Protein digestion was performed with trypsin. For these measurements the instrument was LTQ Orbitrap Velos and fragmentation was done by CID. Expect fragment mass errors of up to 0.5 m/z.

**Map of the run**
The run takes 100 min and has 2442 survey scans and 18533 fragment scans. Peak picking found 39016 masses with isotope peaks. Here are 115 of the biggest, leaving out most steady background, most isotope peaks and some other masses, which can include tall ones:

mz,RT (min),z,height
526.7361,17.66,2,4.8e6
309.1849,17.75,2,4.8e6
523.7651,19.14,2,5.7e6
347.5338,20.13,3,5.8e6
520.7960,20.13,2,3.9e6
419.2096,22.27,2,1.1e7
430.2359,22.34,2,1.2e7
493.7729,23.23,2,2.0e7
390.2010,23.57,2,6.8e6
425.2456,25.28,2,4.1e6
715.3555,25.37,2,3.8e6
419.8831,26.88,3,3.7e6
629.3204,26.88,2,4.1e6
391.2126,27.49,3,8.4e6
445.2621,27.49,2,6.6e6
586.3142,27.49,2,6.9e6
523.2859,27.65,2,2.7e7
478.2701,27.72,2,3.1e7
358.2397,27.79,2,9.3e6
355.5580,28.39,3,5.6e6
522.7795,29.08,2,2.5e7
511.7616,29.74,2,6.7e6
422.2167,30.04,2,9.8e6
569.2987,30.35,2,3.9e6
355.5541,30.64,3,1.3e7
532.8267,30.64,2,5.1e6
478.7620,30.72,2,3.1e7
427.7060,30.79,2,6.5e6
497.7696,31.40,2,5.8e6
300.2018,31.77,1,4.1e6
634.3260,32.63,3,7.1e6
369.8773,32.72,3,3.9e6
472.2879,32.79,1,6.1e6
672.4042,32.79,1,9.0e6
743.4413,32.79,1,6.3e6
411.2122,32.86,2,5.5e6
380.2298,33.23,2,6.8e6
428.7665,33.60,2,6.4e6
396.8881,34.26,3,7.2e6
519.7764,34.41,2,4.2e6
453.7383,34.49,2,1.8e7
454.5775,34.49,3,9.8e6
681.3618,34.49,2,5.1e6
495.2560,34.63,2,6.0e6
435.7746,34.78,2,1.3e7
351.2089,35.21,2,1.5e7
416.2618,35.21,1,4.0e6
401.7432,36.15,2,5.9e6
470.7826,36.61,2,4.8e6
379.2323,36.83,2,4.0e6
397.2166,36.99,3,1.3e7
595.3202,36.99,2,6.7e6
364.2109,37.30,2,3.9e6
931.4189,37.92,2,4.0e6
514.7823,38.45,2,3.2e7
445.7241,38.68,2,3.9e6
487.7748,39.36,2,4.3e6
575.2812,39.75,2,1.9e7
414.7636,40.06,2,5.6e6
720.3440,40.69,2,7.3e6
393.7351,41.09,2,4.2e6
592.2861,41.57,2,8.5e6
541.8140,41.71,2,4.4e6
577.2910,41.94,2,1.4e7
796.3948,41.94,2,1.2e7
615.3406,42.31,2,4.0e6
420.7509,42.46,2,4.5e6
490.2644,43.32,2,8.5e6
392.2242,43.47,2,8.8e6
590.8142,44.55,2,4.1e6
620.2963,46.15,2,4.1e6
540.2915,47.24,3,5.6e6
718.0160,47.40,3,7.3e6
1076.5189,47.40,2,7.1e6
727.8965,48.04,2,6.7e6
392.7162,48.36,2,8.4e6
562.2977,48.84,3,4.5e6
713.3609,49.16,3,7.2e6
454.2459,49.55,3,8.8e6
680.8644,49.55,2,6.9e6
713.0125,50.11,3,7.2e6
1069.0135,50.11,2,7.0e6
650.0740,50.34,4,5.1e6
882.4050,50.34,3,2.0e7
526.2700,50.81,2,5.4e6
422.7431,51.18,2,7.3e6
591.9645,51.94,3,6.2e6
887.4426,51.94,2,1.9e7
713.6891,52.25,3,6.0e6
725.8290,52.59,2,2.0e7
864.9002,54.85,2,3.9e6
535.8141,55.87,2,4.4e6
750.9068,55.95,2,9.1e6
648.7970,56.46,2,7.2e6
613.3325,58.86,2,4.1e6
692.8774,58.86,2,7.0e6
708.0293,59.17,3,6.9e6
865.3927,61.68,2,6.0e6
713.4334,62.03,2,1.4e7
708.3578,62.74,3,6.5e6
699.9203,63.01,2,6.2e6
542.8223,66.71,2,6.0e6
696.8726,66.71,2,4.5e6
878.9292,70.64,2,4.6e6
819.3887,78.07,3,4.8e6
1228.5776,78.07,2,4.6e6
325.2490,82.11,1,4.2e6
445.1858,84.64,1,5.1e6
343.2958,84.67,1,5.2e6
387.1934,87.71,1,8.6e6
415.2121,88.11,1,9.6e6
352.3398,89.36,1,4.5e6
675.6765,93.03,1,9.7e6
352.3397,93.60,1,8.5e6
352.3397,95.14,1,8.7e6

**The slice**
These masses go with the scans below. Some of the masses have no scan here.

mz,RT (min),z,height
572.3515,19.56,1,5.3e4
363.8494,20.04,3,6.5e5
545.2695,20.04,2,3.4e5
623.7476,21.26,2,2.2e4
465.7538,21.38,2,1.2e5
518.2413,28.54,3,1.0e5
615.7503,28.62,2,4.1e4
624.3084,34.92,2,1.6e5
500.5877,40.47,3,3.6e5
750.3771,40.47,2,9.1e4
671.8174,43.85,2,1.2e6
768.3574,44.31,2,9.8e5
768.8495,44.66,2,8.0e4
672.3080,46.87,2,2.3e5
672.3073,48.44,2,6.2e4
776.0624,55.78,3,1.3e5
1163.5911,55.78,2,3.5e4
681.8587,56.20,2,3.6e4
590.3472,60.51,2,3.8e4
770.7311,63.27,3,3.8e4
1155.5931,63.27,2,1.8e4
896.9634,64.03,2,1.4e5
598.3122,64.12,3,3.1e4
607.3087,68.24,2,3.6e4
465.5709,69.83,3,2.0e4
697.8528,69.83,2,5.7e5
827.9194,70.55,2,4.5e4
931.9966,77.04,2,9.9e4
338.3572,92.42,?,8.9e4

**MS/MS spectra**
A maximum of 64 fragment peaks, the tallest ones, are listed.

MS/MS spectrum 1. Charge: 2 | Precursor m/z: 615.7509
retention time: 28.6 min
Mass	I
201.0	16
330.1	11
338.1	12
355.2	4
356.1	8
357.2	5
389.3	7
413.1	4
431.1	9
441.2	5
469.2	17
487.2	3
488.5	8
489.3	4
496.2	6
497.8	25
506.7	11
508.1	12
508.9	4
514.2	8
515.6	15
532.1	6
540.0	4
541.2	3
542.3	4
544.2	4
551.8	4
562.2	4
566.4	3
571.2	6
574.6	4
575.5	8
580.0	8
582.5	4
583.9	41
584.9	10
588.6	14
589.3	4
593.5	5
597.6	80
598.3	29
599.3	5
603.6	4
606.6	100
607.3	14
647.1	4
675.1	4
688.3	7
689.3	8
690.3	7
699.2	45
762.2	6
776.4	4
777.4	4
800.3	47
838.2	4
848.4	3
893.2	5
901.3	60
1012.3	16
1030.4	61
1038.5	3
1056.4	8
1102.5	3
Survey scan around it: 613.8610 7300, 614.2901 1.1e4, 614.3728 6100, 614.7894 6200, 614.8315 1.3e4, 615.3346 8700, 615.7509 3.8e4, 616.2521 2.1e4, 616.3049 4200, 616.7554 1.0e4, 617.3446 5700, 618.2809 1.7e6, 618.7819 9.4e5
ID: AEETTDDMYR
Reliability: almost certain
Close rivals: -
Ion assignments: 338.1 -> y2, 469.2 -> y3, 699.2 -> y5, 800.3 -> y6, 901.3 -> y7, 1030.4 -> y8, 515.6 -> y8(2+), 201.0 -> b2, 330.1 -> b3, 431.1 -> b4, 532.1 -> b5, 647.1 -> b6, 762.2 -> b7, 893.2 -> b8, 1056.4 -> b9, 1012.3 -> y8-18, 506.7 -> y8-18(2+), 413.1 -> b4-18, 514.2 -> b5-18, 606.6 -> precursor-18(2+)

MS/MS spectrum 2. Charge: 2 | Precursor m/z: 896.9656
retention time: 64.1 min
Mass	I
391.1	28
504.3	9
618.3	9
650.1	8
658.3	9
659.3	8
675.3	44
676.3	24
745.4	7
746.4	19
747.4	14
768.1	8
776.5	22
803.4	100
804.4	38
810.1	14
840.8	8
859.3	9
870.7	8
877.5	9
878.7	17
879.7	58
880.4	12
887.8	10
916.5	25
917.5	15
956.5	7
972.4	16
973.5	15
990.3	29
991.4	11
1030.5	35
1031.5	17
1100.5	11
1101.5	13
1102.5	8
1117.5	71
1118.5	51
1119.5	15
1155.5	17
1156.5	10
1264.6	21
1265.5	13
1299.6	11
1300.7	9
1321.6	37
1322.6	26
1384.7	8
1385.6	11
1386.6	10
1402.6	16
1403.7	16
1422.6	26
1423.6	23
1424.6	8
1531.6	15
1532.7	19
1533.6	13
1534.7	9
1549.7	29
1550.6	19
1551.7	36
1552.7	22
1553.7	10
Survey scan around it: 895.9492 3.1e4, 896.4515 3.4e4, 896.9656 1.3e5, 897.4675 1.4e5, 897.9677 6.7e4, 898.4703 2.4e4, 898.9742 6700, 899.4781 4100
ID: LQETGFSNLGAGNLFPK
Reliability: almost certain
Close rivals: -
Ion assignments: 391.1 -> y3, 504.3 -> y4, 618.3 -> y5, 675.3 -> y6, 746.4 -> y7, 803.4 -> y8, 916.5 -> y9, 1030.5 -> y10, 1117.5 -> y11, 1264.6 -> y12, 1321.6 -> y13, 1422.6 -> y14, 1551.7 -> y15, 776.5 -> y15(2+), 840.8 -> y16(2+), 990.3 -> b9, 1402.6 -> b14, 1549.7 -> b15, 745.4 -> b7-18, 859.3 -> b8-18, 972.4 -> b9-18, 1101.5 -> b11-17, 1384.7 -> b14-18, 1385.6 -> b14-17, 1531.6 -> b15-18, 1532.7 -> b15-17, 658.3 -> b6-18 or y6-17, 1100.5 -> b11-18 or y11-17, 887.8 -> precursor-18(2+), 804.4 -> y8 M+1, 917.5 -> y9 M+1, 991.4 -> b9 M+1, 1031.5 -> y10 M+1, 1102.5 -> b11-17 M+1, 1265.5 -> y12 M+1, 1322.6 -> y13 M+1, 1386.6 -> b14-17 M+1, 1403.7 -> b14 M+1, 1423.6 -> y14 M+1, 1533.6 -> b15-17 M+1, 1550.6 -> b15 M+1, 1552.7 -> y15 M+1

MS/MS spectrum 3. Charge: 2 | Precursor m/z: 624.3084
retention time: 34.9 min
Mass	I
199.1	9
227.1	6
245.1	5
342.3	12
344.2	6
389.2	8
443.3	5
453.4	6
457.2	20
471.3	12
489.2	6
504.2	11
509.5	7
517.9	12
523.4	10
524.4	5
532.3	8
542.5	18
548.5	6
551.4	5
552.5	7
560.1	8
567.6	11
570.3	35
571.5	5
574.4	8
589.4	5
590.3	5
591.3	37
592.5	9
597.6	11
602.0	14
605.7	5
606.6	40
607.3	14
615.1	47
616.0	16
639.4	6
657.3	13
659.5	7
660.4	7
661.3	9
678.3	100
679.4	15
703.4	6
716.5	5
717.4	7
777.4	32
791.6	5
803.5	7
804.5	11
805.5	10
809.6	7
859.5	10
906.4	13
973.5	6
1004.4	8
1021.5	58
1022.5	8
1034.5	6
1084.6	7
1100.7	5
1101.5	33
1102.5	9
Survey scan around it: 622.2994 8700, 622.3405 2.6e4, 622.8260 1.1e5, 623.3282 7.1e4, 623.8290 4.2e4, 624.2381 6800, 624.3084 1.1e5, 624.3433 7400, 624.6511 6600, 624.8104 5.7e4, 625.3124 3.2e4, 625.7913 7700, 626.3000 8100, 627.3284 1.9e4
ID: LLDEVSSDNKQ
Reliability: almost certain
Close rivals: -
Ion assignments: 389.2 -> y3, 504.2 -> y4, 591.3 -> y5, 678.3 -> y6, 777.4 -> y7, 906.4 -> y8, 1021.5 -> y9, 227.1 -> b2, 342.3 -> b3, 471.3 -> b4, 570.3 -> b5, 657.3 -> b6, 859.5 -> b8, 973.5 -> b9, 1101.5 -> b10, 661.3 -> y6-17, 1004.4 -> y9-17, 453.4 -> b4-18, 552.5 -> b5-18, 639.4 -> b6-18, 1084.6 -> b10-17, 199.1 -> a2, 443.3 -> a4, 716.5 -> a7, 615.1 -> precursor-18(2+), 571.5 -> b5 M+1, 592.5 -> y5 M+1, 679.4 -> y6 M+1, 1022.5 -> y9 M+1, 1102.5 -> b10 M+1

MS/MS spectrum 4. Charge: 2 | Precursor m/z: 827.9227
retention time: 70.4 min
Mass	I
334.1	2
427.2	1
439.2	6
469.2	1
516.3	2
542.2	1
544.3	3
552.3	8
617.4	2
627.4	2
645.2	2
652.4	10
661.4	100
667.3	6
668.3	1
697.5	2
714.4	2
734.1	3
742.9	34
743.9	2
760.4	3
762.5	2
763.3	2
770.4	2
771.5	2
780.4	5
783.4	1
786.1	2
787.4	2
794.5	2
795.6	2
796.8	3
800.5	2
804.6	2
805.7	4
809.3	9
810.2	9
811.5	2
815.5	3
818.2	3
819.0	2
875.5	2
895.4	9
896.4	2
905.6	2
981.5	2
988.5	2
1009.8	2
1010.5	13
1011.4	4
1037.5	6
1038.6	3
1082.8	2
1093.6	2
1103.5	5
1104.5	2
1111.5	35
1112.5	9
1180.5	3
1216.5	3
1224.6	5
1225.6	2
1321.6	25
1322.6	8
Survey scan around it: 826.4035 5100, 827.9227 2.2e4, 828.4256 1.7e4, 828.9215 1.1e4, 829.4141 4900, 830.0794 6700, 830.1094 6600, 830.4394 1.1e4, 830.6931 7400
ID: not identified

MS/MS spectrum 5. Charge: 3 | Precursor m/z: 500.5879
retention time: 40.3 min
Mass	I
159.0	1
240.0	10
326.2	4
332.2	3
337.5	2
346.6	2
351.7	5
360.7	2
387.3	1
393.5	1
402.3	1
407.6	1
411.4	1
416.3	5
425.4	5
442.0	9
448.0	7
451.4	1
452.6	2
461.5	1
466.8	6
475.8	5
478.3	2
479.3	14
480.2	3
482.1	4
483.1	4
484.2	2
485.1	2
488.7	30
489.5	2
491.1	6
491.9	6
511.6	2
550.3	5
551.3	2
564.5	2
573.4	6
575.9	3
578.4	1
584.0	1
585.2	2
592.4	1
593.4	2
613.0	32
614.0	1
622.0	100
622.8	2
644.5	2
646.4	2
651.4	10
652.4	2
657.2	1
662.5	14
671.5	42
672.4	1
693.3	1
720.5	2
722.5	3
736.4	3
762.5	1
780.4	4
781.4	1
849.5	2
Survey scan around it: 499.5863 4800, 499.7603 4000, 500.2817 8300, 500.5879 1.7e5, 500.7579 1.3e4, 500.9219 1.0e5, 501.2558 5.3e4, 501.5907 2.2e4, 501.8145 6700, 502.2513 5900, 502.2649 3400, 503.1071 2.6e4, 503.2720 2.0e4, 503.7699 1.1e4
ID: GTVPHEVETAFGGAK
Reliability: almost certain
Close rivals: -
Ion assignments: 332.2 -> y4, 479.3 -> y5, 550.3 -> y6, 651.4 -> y7, 326.2 -> y7(2+), 780.4 -> y8, 573.4 -> y11(2+), 622.0 -> y12(2+), 671.5 -> y13(2+), 425.4 -> b8(2+), 662.5 -> y13-18(2+), 442.0 -> y13-18(3+), 351.7 -> b7-18(2+), 416.3 -> b8-18(2+), 466.8 -> b9-18(2+), 575.9 -> b11-18(2+), 240.0 -> b3-18 or y5(2+), 613.0 -> y12-18(2+) or b12(2+), 480.2 -> y5 M+1, 551.3 -> y6 M+1, 652.4 -> y7 M+1, 781.4 -> y8 M+1

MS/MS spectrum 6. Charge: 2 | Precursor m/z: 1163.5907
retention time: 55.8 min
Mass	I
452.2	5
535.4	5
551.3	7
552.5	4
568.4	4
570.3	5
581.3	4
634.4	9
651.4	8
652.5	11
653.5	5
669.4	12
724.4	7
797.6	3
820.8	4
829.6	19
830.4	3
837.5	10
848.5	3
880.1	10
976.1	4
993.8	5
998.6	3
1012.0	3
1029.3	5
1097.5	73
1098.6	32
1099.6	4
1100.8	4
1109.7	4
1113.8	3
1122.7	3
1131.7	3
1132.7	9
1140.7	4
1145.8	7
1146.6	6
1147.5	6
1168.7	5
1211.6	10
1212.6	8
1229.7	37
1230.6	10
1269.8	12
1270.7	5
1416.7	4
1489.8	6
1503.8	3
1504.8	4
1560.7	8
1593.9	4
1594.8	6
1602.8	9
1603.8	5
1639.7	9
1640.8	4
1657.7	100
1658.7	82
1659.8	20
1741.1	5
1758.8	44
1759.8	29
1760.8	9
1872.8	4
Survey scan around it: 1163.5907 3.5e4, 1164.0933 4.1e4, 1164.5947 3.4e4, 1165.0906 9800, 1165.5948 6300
ID: VAVANITPGSM[Oxidation]TAPYLNTQSFK
Reliability: almost certain
Close rivals: -
Ion assignments: 724.4 -> y6, 837.5 -> y7, 1097.5 -> y9, 1168.7 -> y10, 1269.8 -> y11, 1416.7 -> y12, 1503.8 -> y13, 1560.7 -> y14, 1657.7 -> y15, 829.6 -> y15(2+), 1758.8 -> y16, 880.1 -> y16(2+), 568.4 -> b6, 669.4 -> b7, 1229.7 -> b13, 1489.8 -> b15, 1602.8 -> b16, 1639.7 -> y15-18, 551.3 -> b6-17, 651.4 -> b7-18, 652.5 -> b7-17, 1140.7 -> b12-18, 1211.6 -> b13-18, 653.5 -> b7-17 M+1, 1098.6 -> y9 M+1, 1230.6 -> b13 M+1, 1270.7 -> y11 M+1, 1603.8 -> b16 M+1, 1658.7 -> y15 M+1, 1759.8 -> y16 M+1

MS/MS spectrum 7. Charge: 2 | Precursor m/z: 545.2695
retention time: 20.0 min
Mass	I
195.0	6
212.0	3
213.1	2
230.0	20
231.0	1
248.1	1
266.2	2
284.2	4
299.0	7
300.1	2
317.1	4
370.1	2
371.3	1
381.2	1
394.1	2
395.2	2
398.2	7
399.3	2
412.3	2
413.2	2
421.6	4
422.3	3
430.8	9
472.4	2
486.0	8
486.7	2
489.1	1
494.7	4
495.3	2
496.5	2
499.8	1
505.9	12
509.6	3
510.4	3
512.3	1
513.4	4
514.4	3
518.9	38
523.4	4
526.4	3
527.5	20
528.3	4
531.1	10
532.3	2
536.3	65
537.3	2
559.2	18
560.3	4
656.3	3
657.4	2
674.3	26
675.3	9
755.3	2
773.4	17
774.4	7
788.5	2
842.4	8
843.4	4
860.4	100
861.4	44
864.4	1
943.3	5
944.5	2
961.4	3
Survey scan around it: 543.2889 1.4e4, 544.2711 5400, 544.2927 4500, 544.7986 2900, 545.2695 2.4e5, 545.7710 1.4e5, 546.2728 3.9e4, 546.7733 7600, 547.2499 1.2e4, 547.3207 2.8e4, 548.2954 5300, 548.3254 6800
ID: TQSVDFQHK
Reliability: almost certain
Close rivals: -
Ion assignments: 284.2 -> y2, 412.3 -> y3, 559.2 -> y4, 674.3 -> y5, 773.4 -> y6, 860.4 -> y7, 430.8 -> y7(2+), 494.7 -> y8(2+), 230.0 -> b2, 317.1 -> b3, 531.1 -> b5, 943.3 -> b8, 266.2 -> y2-18, 656.3 -> y5-18, 842.4 -> y7-18, 212.0 -> b2-18, 299.0 -> b3-18, 398.2 -> b4-18, 536.3 -> precursor-18(2+), 532.3 -> b5 M+1, 560.3 -> y4 M+1, 675.3 -> y5 M+1, 774.4 -> y6 M+1, 861.4 -> y7 M+1, 944.5 -> b8 M+1

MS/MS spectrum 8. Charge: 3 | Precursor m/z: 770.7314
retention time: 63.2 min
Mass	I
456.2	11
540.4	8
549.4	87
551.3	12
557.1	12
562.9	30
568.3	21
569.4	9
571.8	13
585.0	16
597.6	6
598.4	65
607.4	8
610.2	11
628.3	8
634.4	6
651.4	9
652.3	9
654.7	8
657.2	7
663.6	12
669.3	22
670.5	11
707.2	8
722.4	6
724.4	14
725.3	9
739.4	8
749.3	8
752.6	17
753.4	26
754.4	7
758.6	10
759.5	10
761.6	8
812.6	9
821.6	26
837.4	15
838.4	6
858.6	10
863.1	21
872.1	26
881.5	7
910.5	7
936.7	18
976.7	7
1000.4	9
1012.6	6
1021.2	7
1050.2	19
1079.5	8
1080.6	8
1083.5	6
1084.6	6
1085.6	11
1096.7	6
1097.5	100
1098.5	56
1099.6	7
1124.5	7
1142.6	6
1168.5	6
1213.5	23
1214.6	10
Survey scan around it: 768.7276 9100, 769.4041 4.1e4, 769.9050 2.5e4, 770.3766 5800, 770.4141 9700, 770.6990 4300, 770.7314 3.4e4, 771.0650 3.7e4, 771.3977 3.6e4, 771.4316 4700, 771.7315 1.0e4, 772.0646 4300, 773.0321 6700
Relative to scan 6, this peptide measures about 15.99 Da lighter. Recurring here: scan 6's b6, b7, y6, y7, y9 and y10. Shifted by that mass, divided by the ion's charge: that scan's b13 to 1213.5, y15(2+) to 821.6, y16(2+) to 872.1.
ID: VAVANITPGSMTAPYLNTQSFK
Reliability: highly likely
Close rivals: -
Ion assignments: 610.2 -> y5, 724.4 -> y6, 837.4 -> y7, 1000.4 -> y8, 1097.5 -> y9, 549.4 -> y9(2+), 1168.5 -> y10, 585.0 -> y10(2+), 821.6 -> y15(2+), 872.1 -> y16(2+), 1021.2 -> y19(2+), 568.3 -> b6, 669.3 -> b7, 910.5 -> b10, 1142.6 -> b12, 571.8 -> b12(2+), 1213.5 -> b13, 607.4 -> b13(2+), 1079.5 -> y9-18, 551.3 -> b6-17, 651.4 -> b7-18, 562.9 -> b12-18(2+), 598.4 -> b13-18(2+), 569.4 -> b6 M+1, 725.3 -> y6 M+1, 838.4 -> y7 M+1, 1098.5 -> y9 M+1, 1214.6 -> b13 M+1

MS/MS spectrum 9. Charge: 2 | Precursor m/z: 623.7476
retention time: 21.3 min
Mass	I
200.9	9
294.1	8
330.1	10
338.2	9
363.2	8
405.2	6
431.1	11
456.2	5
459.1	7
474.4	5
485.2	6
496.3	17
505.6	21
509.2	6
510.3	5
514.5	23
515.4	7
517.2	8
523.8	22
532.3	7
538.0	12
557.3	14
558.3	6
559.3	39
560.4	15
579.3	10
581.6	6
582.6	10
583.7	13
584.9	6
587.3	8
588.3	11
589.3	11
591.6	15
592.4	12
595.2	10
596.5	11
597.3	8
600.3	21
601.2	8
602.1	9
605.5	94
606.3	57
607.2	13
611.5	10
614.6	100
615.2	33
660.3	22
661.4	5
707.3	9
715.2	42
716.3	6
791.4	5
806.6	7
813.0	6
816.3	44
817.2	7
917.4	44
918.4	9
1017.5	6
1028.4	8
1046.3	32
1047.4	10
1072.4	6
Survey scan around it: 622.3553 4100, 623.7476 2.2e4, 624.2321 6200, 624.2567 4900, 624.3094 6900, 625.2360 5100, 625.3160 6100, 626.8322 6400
Against scan 1, this peptide measures about 15.99 Da heavier. The peaks in common include scan 1's b2, b3, b4, b5 and y2. Shifted by that mass: that scan's b9 to 1072.4, y3 to 485.2, y5 to 715.2, y6 to 816.3, y7 to 917.4.
ID: AEETTDDM[Oxidation]YR
Reliability: almost certain
Close rivals: -
Ion assignments: 338.2 -> y2, 485.2 -> y3, 600.3 -> y4, 715.2 -> y5, 816.3 -> y6, 917.4 -> y7, 459.1 -> y7(2+), 1046.3 -> y8, 523.8 -> y8(2+), 588.3 -> y9(2+), 200.9 -> b2, 330.1 -> b3, 431.1 -> b4, 532.3 -> b5, 1072.4 -> b9, 1028.4 -> y8-18, 614.6 -> precursor-18(2+), 601.2 -> y4 M+1, 716.3 -> y5 M+1, 817.2 -> y6 M+1, 918.4 -> y7 M+1, 1047.4 -> y8 M+1

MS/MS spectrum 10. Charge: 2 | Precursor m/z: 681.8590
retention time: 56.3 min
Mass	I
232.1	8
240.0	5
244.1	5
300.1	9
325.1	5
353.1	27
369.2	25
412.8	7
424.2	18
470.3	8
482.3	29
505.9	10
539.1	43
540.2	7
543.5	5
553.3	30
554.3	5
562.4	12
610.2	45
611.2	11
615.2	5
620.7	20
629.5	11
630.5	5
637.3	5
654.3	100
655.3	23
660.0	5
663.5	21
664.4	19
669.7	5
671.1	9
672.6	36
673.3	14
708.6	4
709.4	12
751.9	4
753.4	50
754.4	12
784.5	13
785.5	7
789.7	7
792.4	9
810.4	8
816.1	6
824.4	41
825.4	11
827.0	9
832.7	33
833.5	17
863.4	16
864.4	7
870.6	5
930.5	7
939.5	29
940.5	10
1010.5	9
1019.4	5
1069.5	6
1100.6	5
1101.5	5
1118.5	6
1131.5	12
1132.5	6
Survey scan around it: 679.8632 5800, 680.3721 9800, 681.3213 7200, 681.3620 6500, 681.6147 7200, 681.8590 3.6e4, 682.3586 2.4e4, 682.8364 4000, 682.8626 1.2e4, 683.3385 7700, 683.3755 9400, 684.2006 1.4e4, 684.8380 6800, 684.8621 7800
ID: [Gln->pyro-Glu]-QQLADAVTALHGR
Reliability: almost certain
Close rivals: -
Ion assignments: 232.1 -> y2, 369.2 -> y3, 482.3 -> y4, 553.3 -> y5, 654.3 -> y6, 753.4 -> y7, 824.4 -> y8, 412.8 -> y8(2+), 939.5 -> y9, 470.3 -> y9(2+), 1010.5 -> y10, 505.9 -> y10(2+), 562.4 -> y11(2+), 240.0 -> b2, 353.1 -> b3, 424.2 -> b4, 539.1 -> b5, 610.2 -> b6, 709.4 -> b7, 810.4 -> b8, 1131.5 -> b11, 637.3 -> y6-17, 792.4 -> b8-18, 863.4 -> b9-18, 325.1 -> a3, 672.6 -> precursor-18(2+), 540.2 -> b5 M+1, 554.3 -> y5 M+1, 611.2 -> b6 M+1, 655.3 -> y6 M+1, 754.4 -> y7 M+1, 825.4 -> y8 M+1, 940.5 -> y9 M+1, 1132.5 -> b11 M+1

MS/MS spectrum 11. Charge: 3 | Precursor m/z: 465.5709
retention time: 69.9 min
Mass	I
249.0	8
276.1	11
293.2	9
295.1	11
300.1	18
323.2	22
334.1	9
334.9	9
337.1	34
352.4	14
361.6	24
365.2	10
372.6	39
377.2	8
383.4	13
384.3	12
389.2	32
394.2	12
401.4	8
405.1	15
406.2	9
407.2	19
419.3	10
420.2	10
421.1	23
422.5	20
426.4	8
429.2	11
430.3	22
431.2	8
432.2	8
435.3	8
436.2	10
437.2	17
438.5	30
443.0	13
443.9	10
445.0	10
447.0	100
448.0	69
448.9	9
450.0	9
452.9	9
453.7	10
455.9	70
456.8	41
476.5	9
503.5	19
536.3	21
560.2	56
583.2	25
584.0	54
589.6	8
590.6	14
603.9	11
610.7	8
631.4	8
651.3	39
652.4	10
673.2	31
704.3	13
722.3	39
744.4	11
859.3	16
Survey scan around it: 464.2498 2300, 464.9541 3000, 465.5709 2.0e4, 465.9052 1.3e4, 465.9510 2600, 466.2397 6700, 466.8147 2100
ID: VM[Oxidation]TDPIADFLTR
Reliability: highly likely
Close rivals: -
Ion assignments: 276.1 -> y2, 389.2 -> y3, 536.3 -> y4, 651.3 -> y5, 722.3 -> y6, 361.6 -> y6(2+), 560.2 -> b5, 673.2 -> b6, 337.1 -> b6(2+), 744.4 -> b7, 372.6 -> b7(2+), 859.3 -> b8, 430.3 -> b8(2+), 610.7 -> b11(2+), 652.4 -> y5 M+1

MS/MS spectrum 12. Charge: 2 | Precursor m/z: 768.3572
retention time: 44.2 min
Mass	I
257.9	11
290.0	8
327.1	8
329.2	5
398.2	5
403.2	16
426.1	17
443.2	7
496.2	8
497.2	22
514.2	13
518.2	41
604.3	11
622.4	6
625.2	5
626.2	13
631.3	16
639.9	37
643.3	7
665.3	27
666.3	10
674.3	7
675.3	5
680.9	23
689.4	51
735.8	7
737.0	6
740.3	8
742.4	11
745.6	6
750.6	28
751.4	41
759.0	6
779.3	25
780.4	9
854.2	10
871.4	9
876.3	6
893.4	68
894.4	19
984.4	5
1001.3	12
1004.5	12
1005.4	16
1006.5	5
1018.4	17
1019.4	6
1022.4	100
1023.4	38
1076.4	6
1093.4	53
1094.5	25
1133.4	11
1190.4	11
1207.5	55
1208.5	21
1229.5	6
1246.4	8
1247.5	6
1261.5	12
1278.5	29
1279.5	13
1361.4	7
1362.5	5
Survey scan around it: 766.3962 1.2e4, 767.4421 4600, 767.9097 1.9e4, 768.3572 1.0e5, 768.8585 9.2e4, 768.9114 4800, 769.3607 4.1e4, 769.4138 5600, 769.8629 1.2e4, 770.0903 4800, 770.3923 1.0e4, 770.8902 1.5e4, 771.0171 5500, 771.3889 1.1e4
ID: SAVANAENNFDLDR
Reliability: almost certain
Close rivals: -
Ion assignments: 290.0 -> y2, 403.2 -> y3, 518.2 -> y4, 665.3 -> y5, 779.3 -> y6, 893.4 -> y7, 1022.4 -> y8, 1093.4 -> y9, 1207.5 -> y10, 604.3 -> y10(2+), 1278.5 -> y11, 639.9 -> y11(2+), 689.4 -> y12(2+), 329.2 -> b4, 443.2 -> b5, 514.2 -> b6, 643.3 -> b7, 871.4 -> b9, 1018.4 -> b10, 1133.4 -> b11, 1246.4 -> b12, 1361.4 -> b13, 876.3 -> y7-17, 1004.5 -> y8-18, 1005.4 -> y8-17, 1076.4 -> y9-17, 1190.4 -> y10-17, 1261.5 -> y11-17, 426.1 -> b5-17, 496.2 -> b6-18, 497.2 -> b6-17, 625.2 -> b7-18, 626.2 -> b7-17, 740.3 -> b8-17, 854.2 -> b9-17, 1001.3 -> b10-17, 1229.5 -> b12-17, 666.3 -> y5 M+1, 780.4 -> y6 M+1, 894.4 -> y7 M+1, 1006.5 -> y8-17 M+1, 1019.4 -> b10 M+1, 1023.4 -> y8 M+1, 1094.5 -> y9 M+1, 1208.5 -> y10 M+1, 1247.5 -> b12 M+1, 1279.5 -> y11 M+1, 1362.5 -> b13 M+1

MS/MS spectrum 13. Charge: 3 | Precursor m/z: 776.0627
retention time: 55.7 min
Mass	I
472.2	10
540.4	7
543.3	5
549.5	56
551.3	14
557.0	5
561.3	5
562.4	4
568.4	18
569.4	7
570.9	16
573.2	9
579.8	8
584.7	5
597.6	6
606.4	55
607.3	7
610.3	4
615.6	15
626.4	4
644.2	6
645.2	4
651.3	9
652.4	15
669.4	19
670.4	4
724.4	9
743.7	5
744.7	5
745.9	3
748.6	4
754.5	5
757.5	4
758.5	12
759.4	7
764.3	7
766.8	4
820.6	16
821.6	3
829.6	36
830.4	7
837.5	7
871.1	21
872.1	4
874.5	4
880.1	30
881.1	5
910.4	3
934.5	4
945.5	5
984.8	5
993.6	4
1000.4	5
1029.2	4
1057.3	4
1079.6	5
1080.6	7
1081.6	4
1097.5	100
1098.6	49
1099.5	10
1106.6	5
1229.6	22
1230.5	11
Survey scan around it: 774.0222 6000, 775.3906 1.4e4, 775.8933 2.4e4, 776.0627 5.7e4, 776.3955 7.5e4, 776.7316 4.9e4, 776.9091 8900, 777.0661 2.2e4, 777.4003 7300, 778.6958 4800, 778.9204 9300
Same neutral mass as scan 6, at another charge and at about the same time. Shared peaks include scan 6's b6, b7, b13, y6, y7, y9, y15(2+) and y16(2+).
ID: VAVANITPGSM[Oxidation]TAPYLNTQSFK
Reliability: almost certain
Close rivals: -
Ion assignments: 610.3 -> y5, 724.4 -> y6, 837.5 -> y7, 1000.4 -> y8, 1097.5 -> y9, 549.5 -> y9(2+), 829.6 -> y15(2+), 880.1 -> y16(2+), 993.6 -> y18(2+), 1029.2 -> y19(2+), 568.4 -> b6, 669.4 -> b7, 910.4 -> b10, 579.8 -> b12(2+), 1229.6 -> b13, 615.6 -> b13(2+), 1079.6 -> y9-18, 820.6 -> y15-18(2+), 871.1 -> y16-18(2+), 551.3 -> b6-17, 651.3 -> b7-18, 652.4 -> b7-17, 570.9 -> b12-18(2+), 606.4 -> b13-18(2+), 569.4 -> b6 M+1, 670.4 -> b7 M+1, 1098.6 -> y9 M+1, 1230.5 -> b13 M+1

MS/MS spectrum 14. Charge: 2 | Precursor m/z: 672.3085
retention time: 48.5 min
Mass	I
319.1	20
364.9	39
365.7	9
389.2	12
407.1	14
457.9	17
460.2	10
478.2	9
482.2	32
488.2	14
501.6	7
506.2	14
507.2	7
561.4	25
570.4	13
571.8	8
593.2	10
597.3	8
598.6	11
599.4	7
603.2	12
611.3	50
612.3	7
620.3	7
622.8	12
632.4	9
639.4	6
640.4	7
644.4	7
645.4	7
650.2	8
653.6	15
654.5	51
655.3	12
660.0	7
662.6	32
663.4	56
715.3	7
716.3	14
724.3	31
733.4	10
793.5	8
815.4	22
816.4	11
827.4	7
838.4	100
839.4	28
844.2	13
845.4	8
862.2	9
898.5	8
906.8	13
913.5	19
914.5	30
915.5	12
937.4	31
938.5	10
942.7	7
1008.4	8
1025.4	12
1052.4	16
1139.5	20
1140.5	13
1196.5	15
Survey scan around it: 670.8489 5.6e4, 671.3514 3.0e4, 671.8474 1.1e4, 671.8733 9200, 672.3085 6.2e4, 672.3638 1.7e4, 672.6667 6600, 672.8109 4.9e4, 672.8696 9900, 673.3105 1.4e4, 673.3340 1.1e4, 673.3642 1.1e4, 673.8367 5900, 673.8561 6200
ID: FGSDVNLEYN[Deamidated]GK
Reliability: almost certain
Close rivals: -
Ion assignments: 319.1 -> y3, 482.2 -> y4, 611.3 -> y5, 724.3 -> y6, 838.4 -> y7, 937.4 -> y8, 1052.4 -> y9, 1139.5 -> y10, 570.4 -> y10(2+), 1196.5 -> y11, 407.1 -> b4, 506.2 -> b5, 620.3 -> b6, 733.4 -> b7, 1025.4 -> b9, 593.2 -> y5-18, 389.2 -> b4-18, 488.2 -> b5-18, 603.2 -> b6-17, 715.3 -> b7-18, 716.3 -> b7-17, 1008.4 -> b9-17, 478.2 -> a5, 663.4 -> precursor-18(2+), 612.3 -> y5 M+1, 839.4 -> y7 M+1, 938.5 -> y8 M+1

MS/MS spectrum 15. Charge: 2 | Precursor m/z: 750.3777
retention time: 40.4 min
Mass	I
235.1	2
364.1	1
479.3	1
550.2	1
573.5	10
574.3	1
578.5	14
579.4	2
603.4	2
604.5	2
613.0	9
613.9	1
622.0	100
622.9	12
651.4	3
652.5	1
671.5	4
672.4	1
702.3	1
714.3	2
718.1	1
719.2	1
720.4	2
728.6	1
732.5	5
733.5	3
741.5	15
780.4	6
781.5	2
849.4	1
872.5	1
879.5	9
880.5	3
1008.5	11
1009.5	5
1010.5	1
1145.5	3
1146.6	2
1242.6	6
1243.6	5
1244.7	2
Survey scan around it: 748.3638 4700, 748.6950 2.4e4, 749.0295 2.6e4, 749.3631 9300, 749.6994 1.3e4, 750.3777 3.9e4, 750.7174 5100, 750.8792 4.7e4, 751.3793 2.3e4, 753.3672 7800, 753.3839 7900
The same neutral mass as scan 5, at another charge and at about the same time. The peaks in common include that scan's y5, y7, y8, y11(2+), y12(2+) and y13(2+).
ID: GTVPHEVETAFGGAK
Reliability: almost certain
Close rivals: -
Ion assignments: 479.3 -> y5, 651.4 -> y7, 780.4 -> y8, 879.5 -> y9, 1008.5 -> y10, 1145.5 -> y11, 573.5 -> y11(2+), 1242.6 -> y12, 622.0 -> y12(2+), 671.5 -> y13(2+), 720.4 -> b7, 849.4 -> b8, 613.0 -> y12-18(2+), 741.5 -> precursor-18(2+), 652.5 -> y7 M+1, 781.5 -> y8 M+1, 880.5 -> y9 M+1, 1009.5 -> y10 M+1, 1146.6 -> y11 M+1, 1243.6 -> y12 M+1

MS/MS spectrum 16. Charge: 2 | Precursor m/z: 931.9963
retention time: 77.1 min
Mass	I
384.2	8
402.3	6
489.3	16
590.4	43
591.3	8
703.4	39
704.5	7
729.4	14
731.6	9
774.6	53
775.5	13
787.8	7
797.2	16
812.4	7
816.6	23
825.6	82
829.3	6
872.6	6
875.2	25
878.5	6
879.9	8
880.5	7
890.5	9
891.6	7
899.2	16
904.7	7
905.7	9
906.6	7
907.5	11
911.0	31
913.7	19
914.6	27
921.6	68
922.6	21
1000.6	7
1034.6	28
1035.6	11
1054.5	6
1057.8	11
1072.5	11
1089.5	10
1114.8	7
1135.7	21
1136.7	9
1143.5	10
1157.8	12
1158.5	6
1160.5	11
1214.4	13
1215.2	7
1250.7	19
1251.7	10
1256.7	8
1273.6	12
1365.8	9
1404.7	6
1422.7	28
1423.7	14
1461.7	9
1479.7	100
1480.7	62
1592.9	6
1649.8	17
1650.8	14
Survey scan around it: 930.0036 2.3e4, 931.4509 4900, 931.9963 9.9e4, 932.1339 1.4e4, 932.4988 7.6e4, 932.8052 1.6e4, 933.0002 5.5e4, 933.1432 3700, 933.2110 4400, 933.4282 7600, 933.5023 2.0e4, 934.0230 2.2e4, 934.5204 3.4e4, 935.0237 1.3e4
ID: NVGIGGDDTLFALTSGVVK
Reliability: almost certain
Close rivals: -
Ion assignments: 402.3 -> y4, 489.3 -> y5, 590.4 -> y6, 703.4 -> y7, 774.6 -> y8, 921.6 -> y9, 1034.6 -> y10, 1135.7 -> y11, 1250.7 -> y12, 1365.8 -> y13, 1422.7 -> y14, 1479.7 -> y15, 1592.9 -> y16, 797.2 -> y16(2+), 1649.8 -> y17, 825.6 -> y17(2+), 875.2 -> y18(2+), 384.2 -> b4, 829.3 -> b9, 1089.5 -> b11, 1160.5 -> b12, 1273.6 -> b13, 1461.7 -> b15, 1404.7 -> y14-18, 731.6 -> y15-18(2+), 787.8 -> y16-18(2+), 816.6 -> y17-18(2+), 812.4 -> b9-17, 1072.5 -> b11-17, 1143.5 -> b12-17, 1256.7 -> b13-17, 591.3 -> y6 M+1, 704.5 -> y7 M+1, 775.5 -> y8 M+1, 922.6 -> y9 M+1, 1035.6 -> y10 M+1, 1136.7 -> y11 M+1, 1251.7 -> y12 M+1, 1423.7 -> y14 M+1, 1480.7 -> y15 M+1, 1650.8 -> y17 M+1

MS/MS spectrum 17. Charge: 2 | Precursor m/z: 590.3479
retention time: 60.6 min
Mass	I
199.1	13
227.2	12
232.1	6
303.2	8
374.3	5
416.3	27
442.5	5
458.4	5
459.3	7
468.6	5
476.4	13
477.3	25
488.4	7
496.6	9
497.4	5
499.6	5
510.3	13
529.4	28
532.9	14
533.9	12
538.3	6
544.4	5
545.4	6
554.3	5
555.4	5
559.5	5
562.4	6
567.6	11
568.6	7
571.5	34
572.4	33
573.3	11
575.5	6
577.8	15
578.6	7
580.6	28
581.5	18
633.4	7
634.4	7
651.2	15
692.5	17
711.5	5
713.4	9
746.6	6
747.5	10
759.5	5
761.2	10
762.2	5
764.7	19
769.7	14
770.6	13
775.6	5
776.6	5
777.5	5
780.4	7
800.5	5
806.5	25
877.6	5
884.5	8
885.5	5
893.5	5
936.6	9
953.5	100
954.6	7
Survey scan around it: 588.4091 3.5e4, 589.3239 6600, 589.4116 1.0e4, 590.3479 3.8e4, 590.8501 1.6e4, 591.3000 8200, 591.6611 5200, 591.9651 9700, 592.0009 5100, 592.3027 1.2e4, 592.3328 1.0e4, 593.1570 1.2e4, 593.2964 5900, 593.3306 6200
ID: IIFNYIIQR
Reliability: almost certain
Close rivals: -
Ion assignments: 303.2 -> y2, 416.3 -> y3, 529.4 -> y4, 692.5 -> y5, 806.5 -> y6, 953.5 -> y7, 477.3 -> y7(2+), 227.2 -> b2, 374.3 -> b3, 488.4 -> b4, 877.6 -> b7, 936.6 -> y7-17, 633.4 -> b5-18, 634.4 -> b5-17, 747.5 -> b6-17, 199.1 -> a2, 954.6 -> y7 M+1

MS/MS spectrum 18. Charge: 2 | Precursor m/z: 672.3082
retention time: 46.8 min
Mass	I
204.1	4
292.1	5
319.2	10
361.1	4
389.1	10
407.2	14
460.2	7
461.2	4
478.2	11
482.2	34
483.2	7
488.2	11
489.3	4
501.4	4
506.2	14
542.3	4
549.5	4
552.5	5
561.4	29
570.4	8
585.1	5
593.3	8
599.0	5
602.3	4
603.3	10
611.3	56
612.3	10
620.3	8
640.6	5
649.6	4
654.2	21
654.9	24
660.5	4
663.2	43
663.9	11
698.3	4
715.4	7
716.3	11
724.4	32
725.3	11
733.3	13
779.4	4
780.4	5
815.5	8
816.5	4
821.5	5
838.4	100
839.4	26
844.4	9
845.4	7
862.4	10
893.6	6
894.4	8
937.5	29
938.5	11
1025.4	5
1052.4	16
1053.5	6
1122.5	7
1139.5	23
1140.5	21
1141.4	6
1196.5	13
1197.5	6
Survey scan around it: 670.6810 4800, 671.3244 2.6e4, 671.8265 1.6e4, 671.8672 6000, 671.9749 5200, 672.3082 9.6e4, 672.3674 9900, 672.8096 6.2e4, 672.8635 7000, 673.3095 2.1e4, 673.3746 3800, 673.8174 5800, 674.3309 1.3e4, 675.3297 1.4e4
The same precursor as scan 14, but 2 min earlier. Recurring here: scan 14's y5, y6, y7, y8, y9, y10, y10(2+) and y11.
ID: FGSDVNLEYN[Deamidated]GK
Reliability: almost certain
Close rivals: -
Ion assignments: 204.1 -> y2, 319.2 -> y3, 482.2 -> y4, 611.3 -> y5, 724.4 -> y6, 838.4 -> y7, 937.5 -> y8, 1052.4 -> y9, 1139.5 -> y10, 570.4 -> y10(2+), 1196.5 -> y11, 599.0 -> y11(2+), 292.1 -> b3, 407.2 -> b4, 506.2 -> b5, 620.3 -> b6, 733.3 -> b7, 862.4 -> b8, 1025.4 -> b9, 1197.5 -> b11, 593.3 -> y5-18, 460.2 -> y8-18(2+), 561.4 -> y10-18(2+), 389.1 -> b4-18, 488.2 -> b5-18, 602.3 -> b6-18, 603.3 -> b6-17, 715.4 -> b7-18, 716.3 -> b7-17, 844.4 -> b8-18, 478.2 -> a5, 663.2 -> precursor-18(2+), 483.2 -> y4 M+1, 489.3 -> b5-18 M+1, 612.3 -> y5 M+1, 725.3 -> y6 M+1, 839.4 -> y7 M+1, 938.5 -> y8 M+1, 1053.5 -> y9 M+1

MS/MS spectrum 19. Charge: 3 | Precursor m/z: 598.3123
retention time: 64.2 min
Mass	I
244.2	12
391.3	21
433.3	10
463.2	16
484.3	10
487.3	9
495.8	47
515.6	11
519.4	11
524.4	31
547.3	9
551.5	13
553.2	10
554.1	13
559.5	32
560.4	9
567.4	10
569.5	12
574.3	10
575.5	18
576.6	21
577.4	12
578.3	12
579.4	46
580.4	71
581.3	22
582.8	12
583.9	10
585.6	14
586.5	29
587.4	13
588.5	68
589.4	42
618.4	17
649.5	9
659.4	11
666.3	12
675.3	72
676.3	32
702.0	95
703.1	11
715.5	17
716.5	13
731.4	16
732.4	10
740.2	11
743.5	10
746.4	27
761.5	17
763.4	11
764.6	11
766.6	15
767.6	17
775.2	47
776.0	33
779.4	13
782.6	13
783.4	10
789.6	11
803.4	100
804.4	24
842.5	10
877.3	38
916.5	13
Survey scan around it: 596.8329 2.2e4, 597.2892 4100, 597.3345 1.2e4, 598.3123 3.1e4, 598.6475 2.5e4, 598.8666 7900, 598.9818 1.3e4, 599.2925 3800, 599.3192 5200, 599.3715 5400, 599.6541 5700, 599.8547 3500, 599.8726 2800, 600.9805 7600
Same neutral mass as scan 2, in a different charge state and at about the same time. Recurring here: scan 2's y3, y5, y6, y7, y8 and y9.
ID: LQETGFSNLGAGNLFPK
Reliability: almost certain
Close rivals: -
Ion assignments: 244.2 -> y2, 391.3 -> y3, 618.4 -> y5, 675.3 -> y6, 746.4 -> y7, 803.4 -> y8, 916.5 -> y9, 559.5 -> y11(2+), 763.4 -> b7, 877.3 -> b8, 495.8 -> b9(2+), 524.4 -> b10(2+), 588.5 -> b12(2+), 702.0 -> b14(2+), 775.2 -> b15(2+), 579.4 -> b12-18(2+), 804.4 -> y8 M+1

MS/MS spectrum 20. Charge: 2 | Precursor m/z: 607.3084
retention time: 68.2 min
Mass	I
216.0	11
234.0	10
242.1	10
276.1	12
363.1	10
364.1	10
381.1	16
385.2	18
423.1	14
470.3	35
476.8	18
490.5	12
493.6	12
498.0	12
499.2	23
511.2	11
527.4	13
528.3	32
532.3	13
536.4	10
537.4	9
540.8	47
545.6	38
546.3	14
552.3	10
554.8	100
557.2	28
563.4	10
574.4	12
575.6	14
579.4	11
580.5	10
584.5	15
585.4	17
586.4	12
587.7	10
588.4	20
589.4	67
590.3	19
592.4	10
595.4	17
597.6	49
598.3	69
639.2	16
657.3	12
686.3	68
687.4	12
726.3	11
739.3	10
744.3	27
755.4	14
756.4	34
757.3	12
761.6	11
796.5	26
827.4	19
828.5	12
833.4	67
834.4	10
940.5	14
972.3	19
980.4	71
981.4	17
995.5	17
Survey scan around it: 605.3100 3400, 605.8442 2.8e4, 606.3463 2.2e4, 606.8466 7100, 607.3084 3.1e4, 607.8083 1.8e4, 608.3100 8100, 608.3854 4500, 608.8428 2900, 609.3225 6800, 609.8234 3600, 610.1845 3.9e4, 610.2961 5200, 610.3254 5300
ID: IKDLSEFFQS
Reliability: almost certain
Close rivals: -
Ion assignments: 234.0 -> y2, 381.1 -> y3, 528.3 -> y4, 657.3 -> y5, 744.3 -> y6, 972.3 -> y8, 242.1 -> b2, 470.3 -> b4, 557.2 -> b5, 686.3 -> b6, 833.4 -> b7, 980.4 -> b8, 554.8 -> b9(2+), 216.0 -> y2-18, 363.1 -> y3-18, 364.1 -> y3-17, 511.2 -> y4-17, 639.2 -> y5-18, 726.3 -> y6-18, 598.3 -> precursor-18(2+), 687.4 -> b6 M+1, 834.4 -> b7 M+1, 981.4 -> b8 M+1

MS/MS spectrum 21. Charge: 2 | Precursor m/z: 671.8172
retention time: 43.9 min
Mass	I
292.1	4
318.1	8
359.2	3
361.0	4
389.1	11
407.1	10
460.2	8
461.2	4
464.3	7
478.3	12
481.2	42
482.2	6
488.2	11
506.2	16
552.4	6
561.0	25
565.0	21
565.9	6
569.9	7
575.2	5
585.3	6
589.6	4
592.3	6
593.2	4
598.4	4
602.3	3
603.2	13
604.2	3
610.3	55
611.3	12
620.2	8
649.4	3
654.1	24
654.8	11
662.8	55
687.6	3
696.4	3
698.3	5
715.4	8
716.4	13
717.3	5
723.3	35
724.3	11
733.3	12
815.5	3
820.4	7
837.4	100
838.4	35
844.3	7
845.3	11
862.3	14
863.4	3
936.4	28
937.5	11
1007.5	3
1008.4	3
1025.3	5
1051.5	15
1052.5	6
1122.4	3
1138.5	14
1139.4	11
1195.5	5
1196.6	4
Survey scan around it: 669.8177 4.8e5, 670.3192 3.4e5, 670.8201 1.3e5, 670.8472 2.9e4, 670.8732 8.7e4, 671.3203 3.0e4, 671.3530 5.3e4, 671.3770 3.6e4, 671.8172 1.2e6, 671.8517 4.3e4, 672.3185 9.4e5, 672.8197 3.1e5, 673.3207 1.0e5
Compared with scan 18, this peptide measures about 0.98 Da lighter. Shared peaks include scan 18's b3, b4, b5, b6, b7, b8 and b9.
ID: FGSDVNLEYNGK
Reliability: almost certain
Close rivals: -
Ion assignments: 318.1 -> y3, 481.2 -> y4, 610.3 -> y5, 723.3 -> y6, 837.4 -> y7, 936.4 -> y8, 1051.5 -> y9, 1138.5 -> y10, 569.9 -> y10(2+), 1195.5 -> y11, 598.4 -> y11(2+), 292.1 -> b3, 407.1 -> b4, 506.2 -> b5, 620.2 -> b6, 733.3 -> b7, 862.3 -> b8, 1025.3 -> b9, 464.3 -> y4-17, 820.4 -> y7-17, 561.0 -> y10-18(2+), 389.1 -> b4-18, 488.2 -> b5-18, 602.3 -> b6-18, 603.2 -> b6-17, 715.4 -> b7-18, 716.4 -> b7-17, 844.3 -> b8-18, 845.3 -> b8-17, 1007.5 -> b9-18, 1008.4 -> b9-17, 1122.4 -> b10-17, 478.3 -> a5, 662.8 -> precursor-18(2+), 482.2 -> y4 M+1, 604.2 -> b6-17 M+1, 611.3 -> y5 M+1, 717.3 -> b7-17 M+1, 724.3 -> y6 M+1, 838.4 -> y7 M+1, 863.4 -> b8 M+1, 937.5 -> y8 M+1, 1052.5 -> y9 M+1

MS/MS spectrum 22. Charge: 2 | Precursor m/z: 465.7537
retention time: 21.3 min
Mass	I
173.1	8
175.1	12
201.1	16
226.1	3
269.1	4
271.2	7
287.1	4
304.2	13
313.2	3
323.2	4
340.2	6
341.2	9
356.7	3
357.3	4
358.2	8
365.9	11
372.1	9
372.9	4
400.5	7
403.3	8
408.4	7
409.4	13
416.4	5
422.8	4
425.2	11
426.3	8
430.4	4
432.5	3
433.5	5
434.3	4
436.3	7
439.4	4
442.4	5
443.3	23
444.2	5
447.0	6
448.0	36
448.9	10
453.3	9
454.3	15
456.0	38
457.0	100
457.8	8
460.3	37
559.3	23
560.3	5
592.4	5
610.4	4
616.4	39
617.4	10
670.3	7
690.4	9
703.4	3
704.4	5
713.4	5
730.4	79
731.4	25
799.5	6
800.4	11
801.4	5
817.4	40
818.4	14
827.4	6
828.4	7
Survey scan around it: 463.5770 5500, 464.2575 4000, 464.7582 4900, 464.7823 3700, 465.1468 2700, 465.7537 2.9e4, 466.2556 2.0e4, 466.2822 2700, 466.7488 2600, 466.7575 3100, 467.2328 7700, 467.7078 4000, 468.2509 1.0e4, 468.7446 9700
ID: ISNGVGVER
Reliability: almost certain
Close rivals: -
Ion assignments: 175.1 -> y1, 304.2 -> y2, 403.3 -> y3, 460.3 -> y4, 559.3 -> y5, 616.4 -> y6, 730.4 -> y7, 365.9 -> y7(2+), 817.4 -> y8, 409.4 -> y8(2+), 201.1 -> b2, 372.1 -> b4, 713.4 -> y7-17, 799.5 -> y8-18, 800.4 -> y8-17, 453.3 -> b5-18, 454.3 -> b5-17, 610.4 -> b7-17, 173.1 -> a2, 443.3 -> y4-17 or a5, 457.0 -> precursor-18(2+), 560.3 -> y5 M+1, 617.4 -> y6 M+1, 731.4 -> y7 M+1, 801.4 -> y8-17 M+1, 818.4 -> y8 M+1

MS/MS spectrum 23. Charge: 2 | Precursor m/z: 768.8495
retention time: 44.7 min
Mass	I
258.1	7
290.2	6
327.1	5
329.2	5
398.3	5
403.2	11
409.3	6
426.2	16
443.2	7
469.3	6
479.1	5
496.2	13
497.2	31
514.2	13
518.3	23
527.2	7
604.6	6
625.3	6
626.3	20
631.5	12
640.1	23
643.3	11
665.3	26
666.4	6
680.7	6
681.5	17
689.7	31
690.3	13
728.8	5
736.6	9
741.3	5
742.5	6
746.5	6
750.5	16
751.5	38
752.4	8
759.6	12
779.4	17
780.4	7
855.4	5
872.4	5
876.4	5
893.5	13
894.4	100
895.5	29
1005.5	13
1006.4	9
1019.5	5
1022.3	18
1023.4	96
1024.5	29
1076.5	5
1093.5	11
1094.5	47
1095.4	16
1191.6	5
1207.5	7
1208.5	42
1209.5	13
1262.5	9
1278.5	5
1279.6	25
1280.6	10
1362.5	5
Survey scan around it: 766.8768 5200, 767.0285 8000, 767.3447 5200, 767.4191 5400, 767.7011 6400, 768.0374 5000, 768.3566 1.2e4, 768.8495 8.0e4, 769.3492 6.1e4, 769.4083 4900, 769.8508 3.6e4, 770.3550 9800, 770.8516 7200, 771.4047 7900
Compared with scan 12, this peptide measures about 0.98 Da heavier. Shared peaks include that scan's b6, b7, y2, y3, y4, y5, y6 and y12(2+).
ID: SAVANAEN[Deamidated]NFDLDR
Reliability: more likely than not
Close rivals: SAVANAENN[Deamidated]FDLDR (less likely)
These differ only in where the modification sits.
Ion assignments under the best match: 290.2 -> y2, 403.2 -> y3, 518.3 -> y4, 665.3 -> y5, 779.4 -> y6, 894.4 -> y7, 1023.4 -> y8, 1094.5 -> y9, 1208.5 -> y10, 1279.6 -> y11, 689.7 -> y12(2+), 258.1 -> b3, 329.2 -> b4, 443.2 -> b5, 514.2 -> b6, 643.3 -> b7, 872.4 -> b9, 1019.5 -> b10, 1362.5 -> b13, 876.4 -> y7-18, 1005.5 -> y8-18, 1076.5 -> y9-18, 1191.6 -> y10-17, 1262.5 -> y11-17, 631.5 -> y11-18(2+), 426.2 -> b5-17, 496.2 -> b6-18, 497.2 -> b6-17, 625.3 -> b7-18, 626.3 -> b7-17, 741.3 -> b8-17, 855.4 -> b9-17, 666.4 -> y5 M+1, 780.4 -> y6 M+1, 895.5 -> y7 M+1, 1024.5 -> y8 M+1, 1095.4 -> y9 M+1, 1209.5 -> y10 M+1, 1280.6 -> y11 M+1

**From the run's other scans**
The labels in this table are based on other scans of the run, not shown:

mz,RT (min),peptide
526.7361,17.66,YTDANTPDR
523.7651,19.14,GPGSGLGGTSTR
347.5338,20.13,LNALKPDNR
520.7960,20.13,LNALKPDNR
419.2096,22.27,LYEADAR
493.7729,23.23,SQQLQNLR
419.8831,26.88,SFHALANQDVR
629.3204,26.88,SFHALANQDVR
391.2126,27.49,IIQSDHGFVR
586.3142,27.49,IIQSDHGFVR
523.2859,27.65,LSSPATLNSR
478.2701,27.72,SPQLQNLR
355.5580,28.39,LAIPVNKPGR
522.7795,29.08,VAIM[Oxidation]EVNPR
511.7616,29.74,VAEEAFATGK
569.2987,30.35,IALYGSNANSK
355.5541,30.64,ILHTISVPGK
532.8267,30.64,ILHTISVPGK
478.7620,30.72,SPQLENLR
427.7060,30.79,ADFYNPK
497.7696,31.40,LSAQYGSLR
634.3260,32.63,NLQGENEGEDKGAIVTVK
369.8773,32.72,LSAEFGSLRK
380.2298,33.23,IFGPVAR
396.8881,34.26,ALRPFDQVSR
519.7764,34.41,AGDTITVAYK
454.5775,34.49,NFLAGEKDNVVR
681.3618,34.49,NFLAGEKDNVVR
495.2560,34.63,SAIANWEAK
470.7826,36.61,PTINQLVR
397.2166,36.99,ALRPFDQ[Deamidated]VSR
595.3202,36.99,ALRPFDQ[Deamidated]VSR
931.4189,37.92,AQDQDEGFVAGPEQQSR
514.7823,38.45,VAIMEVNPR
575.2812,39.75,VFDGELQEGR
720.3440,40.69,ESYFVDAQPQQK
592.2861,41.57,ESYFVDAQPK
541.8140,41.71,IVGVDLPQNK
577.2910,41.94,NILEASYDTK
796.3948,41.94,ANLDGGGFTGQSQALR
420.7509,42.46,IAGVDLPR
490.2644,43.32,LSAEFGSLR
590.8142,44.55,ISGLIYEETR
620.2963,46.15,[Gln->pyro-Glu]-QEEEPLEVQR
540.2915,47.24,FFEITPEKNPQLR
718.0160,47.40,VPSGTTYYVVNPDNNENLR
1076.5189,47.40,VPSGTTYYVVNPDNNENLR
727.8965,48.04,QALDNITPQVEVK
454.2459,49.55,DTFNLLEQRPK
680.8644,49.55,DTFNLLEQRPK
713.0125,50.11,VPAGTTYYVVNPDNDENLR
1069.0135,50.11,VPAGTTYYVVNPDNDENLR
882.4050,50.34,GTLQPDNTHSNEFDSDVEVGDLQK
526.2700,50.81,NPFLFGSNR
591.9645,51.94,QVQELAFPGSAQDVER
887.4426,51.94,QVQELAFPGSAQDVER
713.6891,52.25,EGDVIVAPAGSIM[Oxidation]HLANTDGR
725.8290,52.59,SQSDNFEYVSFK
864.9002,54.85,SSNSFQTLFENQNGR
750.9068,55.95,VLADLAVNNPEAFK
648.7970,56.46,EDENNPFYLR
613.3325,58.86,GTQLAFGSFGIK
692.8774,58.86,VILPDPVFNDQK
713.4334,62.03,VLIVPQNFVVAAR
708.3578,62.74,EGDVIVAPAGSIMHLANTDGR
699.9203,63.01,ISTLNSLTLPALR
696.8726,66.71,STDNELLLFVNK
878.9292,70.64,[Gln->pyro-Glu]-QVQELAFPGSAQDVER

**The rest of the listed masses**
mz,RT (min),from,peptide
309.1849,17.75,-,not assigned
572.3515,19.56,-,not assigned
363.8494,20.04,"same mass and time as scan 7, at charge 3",TQSVDFQHK
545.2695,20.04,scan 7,TQSVDFQHK
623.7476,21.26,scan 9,AEETTDDM[Oxidation]YR
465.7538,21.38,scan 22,ISNGVGVER
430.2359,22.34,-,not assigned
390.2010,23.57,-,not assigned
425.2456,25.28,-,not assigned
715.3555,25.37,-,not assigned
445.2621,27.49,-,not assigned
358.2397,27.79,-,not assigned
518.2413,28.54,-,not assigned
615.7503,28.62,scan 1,AEETTDDMYR
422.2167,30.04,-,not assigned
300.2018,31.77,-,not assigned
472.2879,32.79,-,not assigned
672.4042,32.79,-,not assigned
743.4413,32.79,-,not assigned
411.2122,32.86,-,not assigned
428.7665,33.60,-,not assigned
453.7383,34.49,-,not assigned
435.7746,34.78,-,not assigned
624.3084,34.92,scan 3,LLDEVSSDNKQ
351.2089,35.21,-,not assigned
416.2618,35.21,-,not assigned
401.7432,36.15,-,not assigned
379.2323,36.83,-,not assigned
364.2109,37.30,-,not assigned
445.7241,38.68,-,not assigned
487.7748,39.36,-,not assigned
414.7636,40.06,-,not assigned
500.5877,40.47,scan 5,GTVPHEVETAFGGAK
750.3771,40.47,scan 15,GTVPHEVETAFGGAK
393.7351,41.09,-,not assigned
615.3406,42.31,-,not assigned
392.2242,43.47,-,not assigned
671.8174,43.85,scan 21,FGSDVNLEYNGK
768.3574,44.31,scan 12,SAVANAENNFDLDR
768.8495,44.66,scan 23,SAVANAEN[Deamidated]NFDLDR (site uncertain)
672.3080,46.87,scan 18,FGSDVNLEYN[Deamidated]GK
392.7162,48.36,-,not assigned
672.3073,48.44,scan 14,FGSDVNLEYN[Deamidated]GK
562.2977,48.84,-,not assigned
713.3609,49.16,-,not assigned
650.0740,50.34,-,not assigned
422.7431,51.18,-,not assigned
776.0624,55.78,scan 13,VAVANITPGSM[Oxidation]TAPYLNTQSFK
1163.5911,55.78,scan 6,VAVANITPGSM[Oxidation]TAPYLNTQSFK
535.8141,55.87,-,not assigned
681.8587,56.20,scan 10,[Gln->pyro-Glu]-QQLADAVTALHGR
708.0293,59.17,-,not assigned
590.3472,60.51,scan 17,IIFNYIIQR
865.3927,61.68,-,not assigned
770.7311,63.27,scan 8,VAVANITPGSMTAPYLNTQSFK
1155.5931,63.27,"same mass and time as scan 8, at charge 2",VAVANITPGSMTAPYLNTQSFK
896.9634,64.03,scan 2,LQETGFSNLGAGNLFPK
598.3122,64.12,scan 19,LQETGFSNLGAGNLFPK
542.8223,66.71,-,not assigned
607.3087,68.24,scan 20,IKDLSEFFQS
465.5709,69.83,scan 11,VM[Oxidation]TDPIADFLTR
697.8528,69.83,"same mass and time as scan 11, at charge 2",VM[Oxidation]TDPIADFLTR
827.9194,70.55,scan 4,not assigned
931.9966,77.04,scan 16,NVGIGGDDTLFALTSGVVK
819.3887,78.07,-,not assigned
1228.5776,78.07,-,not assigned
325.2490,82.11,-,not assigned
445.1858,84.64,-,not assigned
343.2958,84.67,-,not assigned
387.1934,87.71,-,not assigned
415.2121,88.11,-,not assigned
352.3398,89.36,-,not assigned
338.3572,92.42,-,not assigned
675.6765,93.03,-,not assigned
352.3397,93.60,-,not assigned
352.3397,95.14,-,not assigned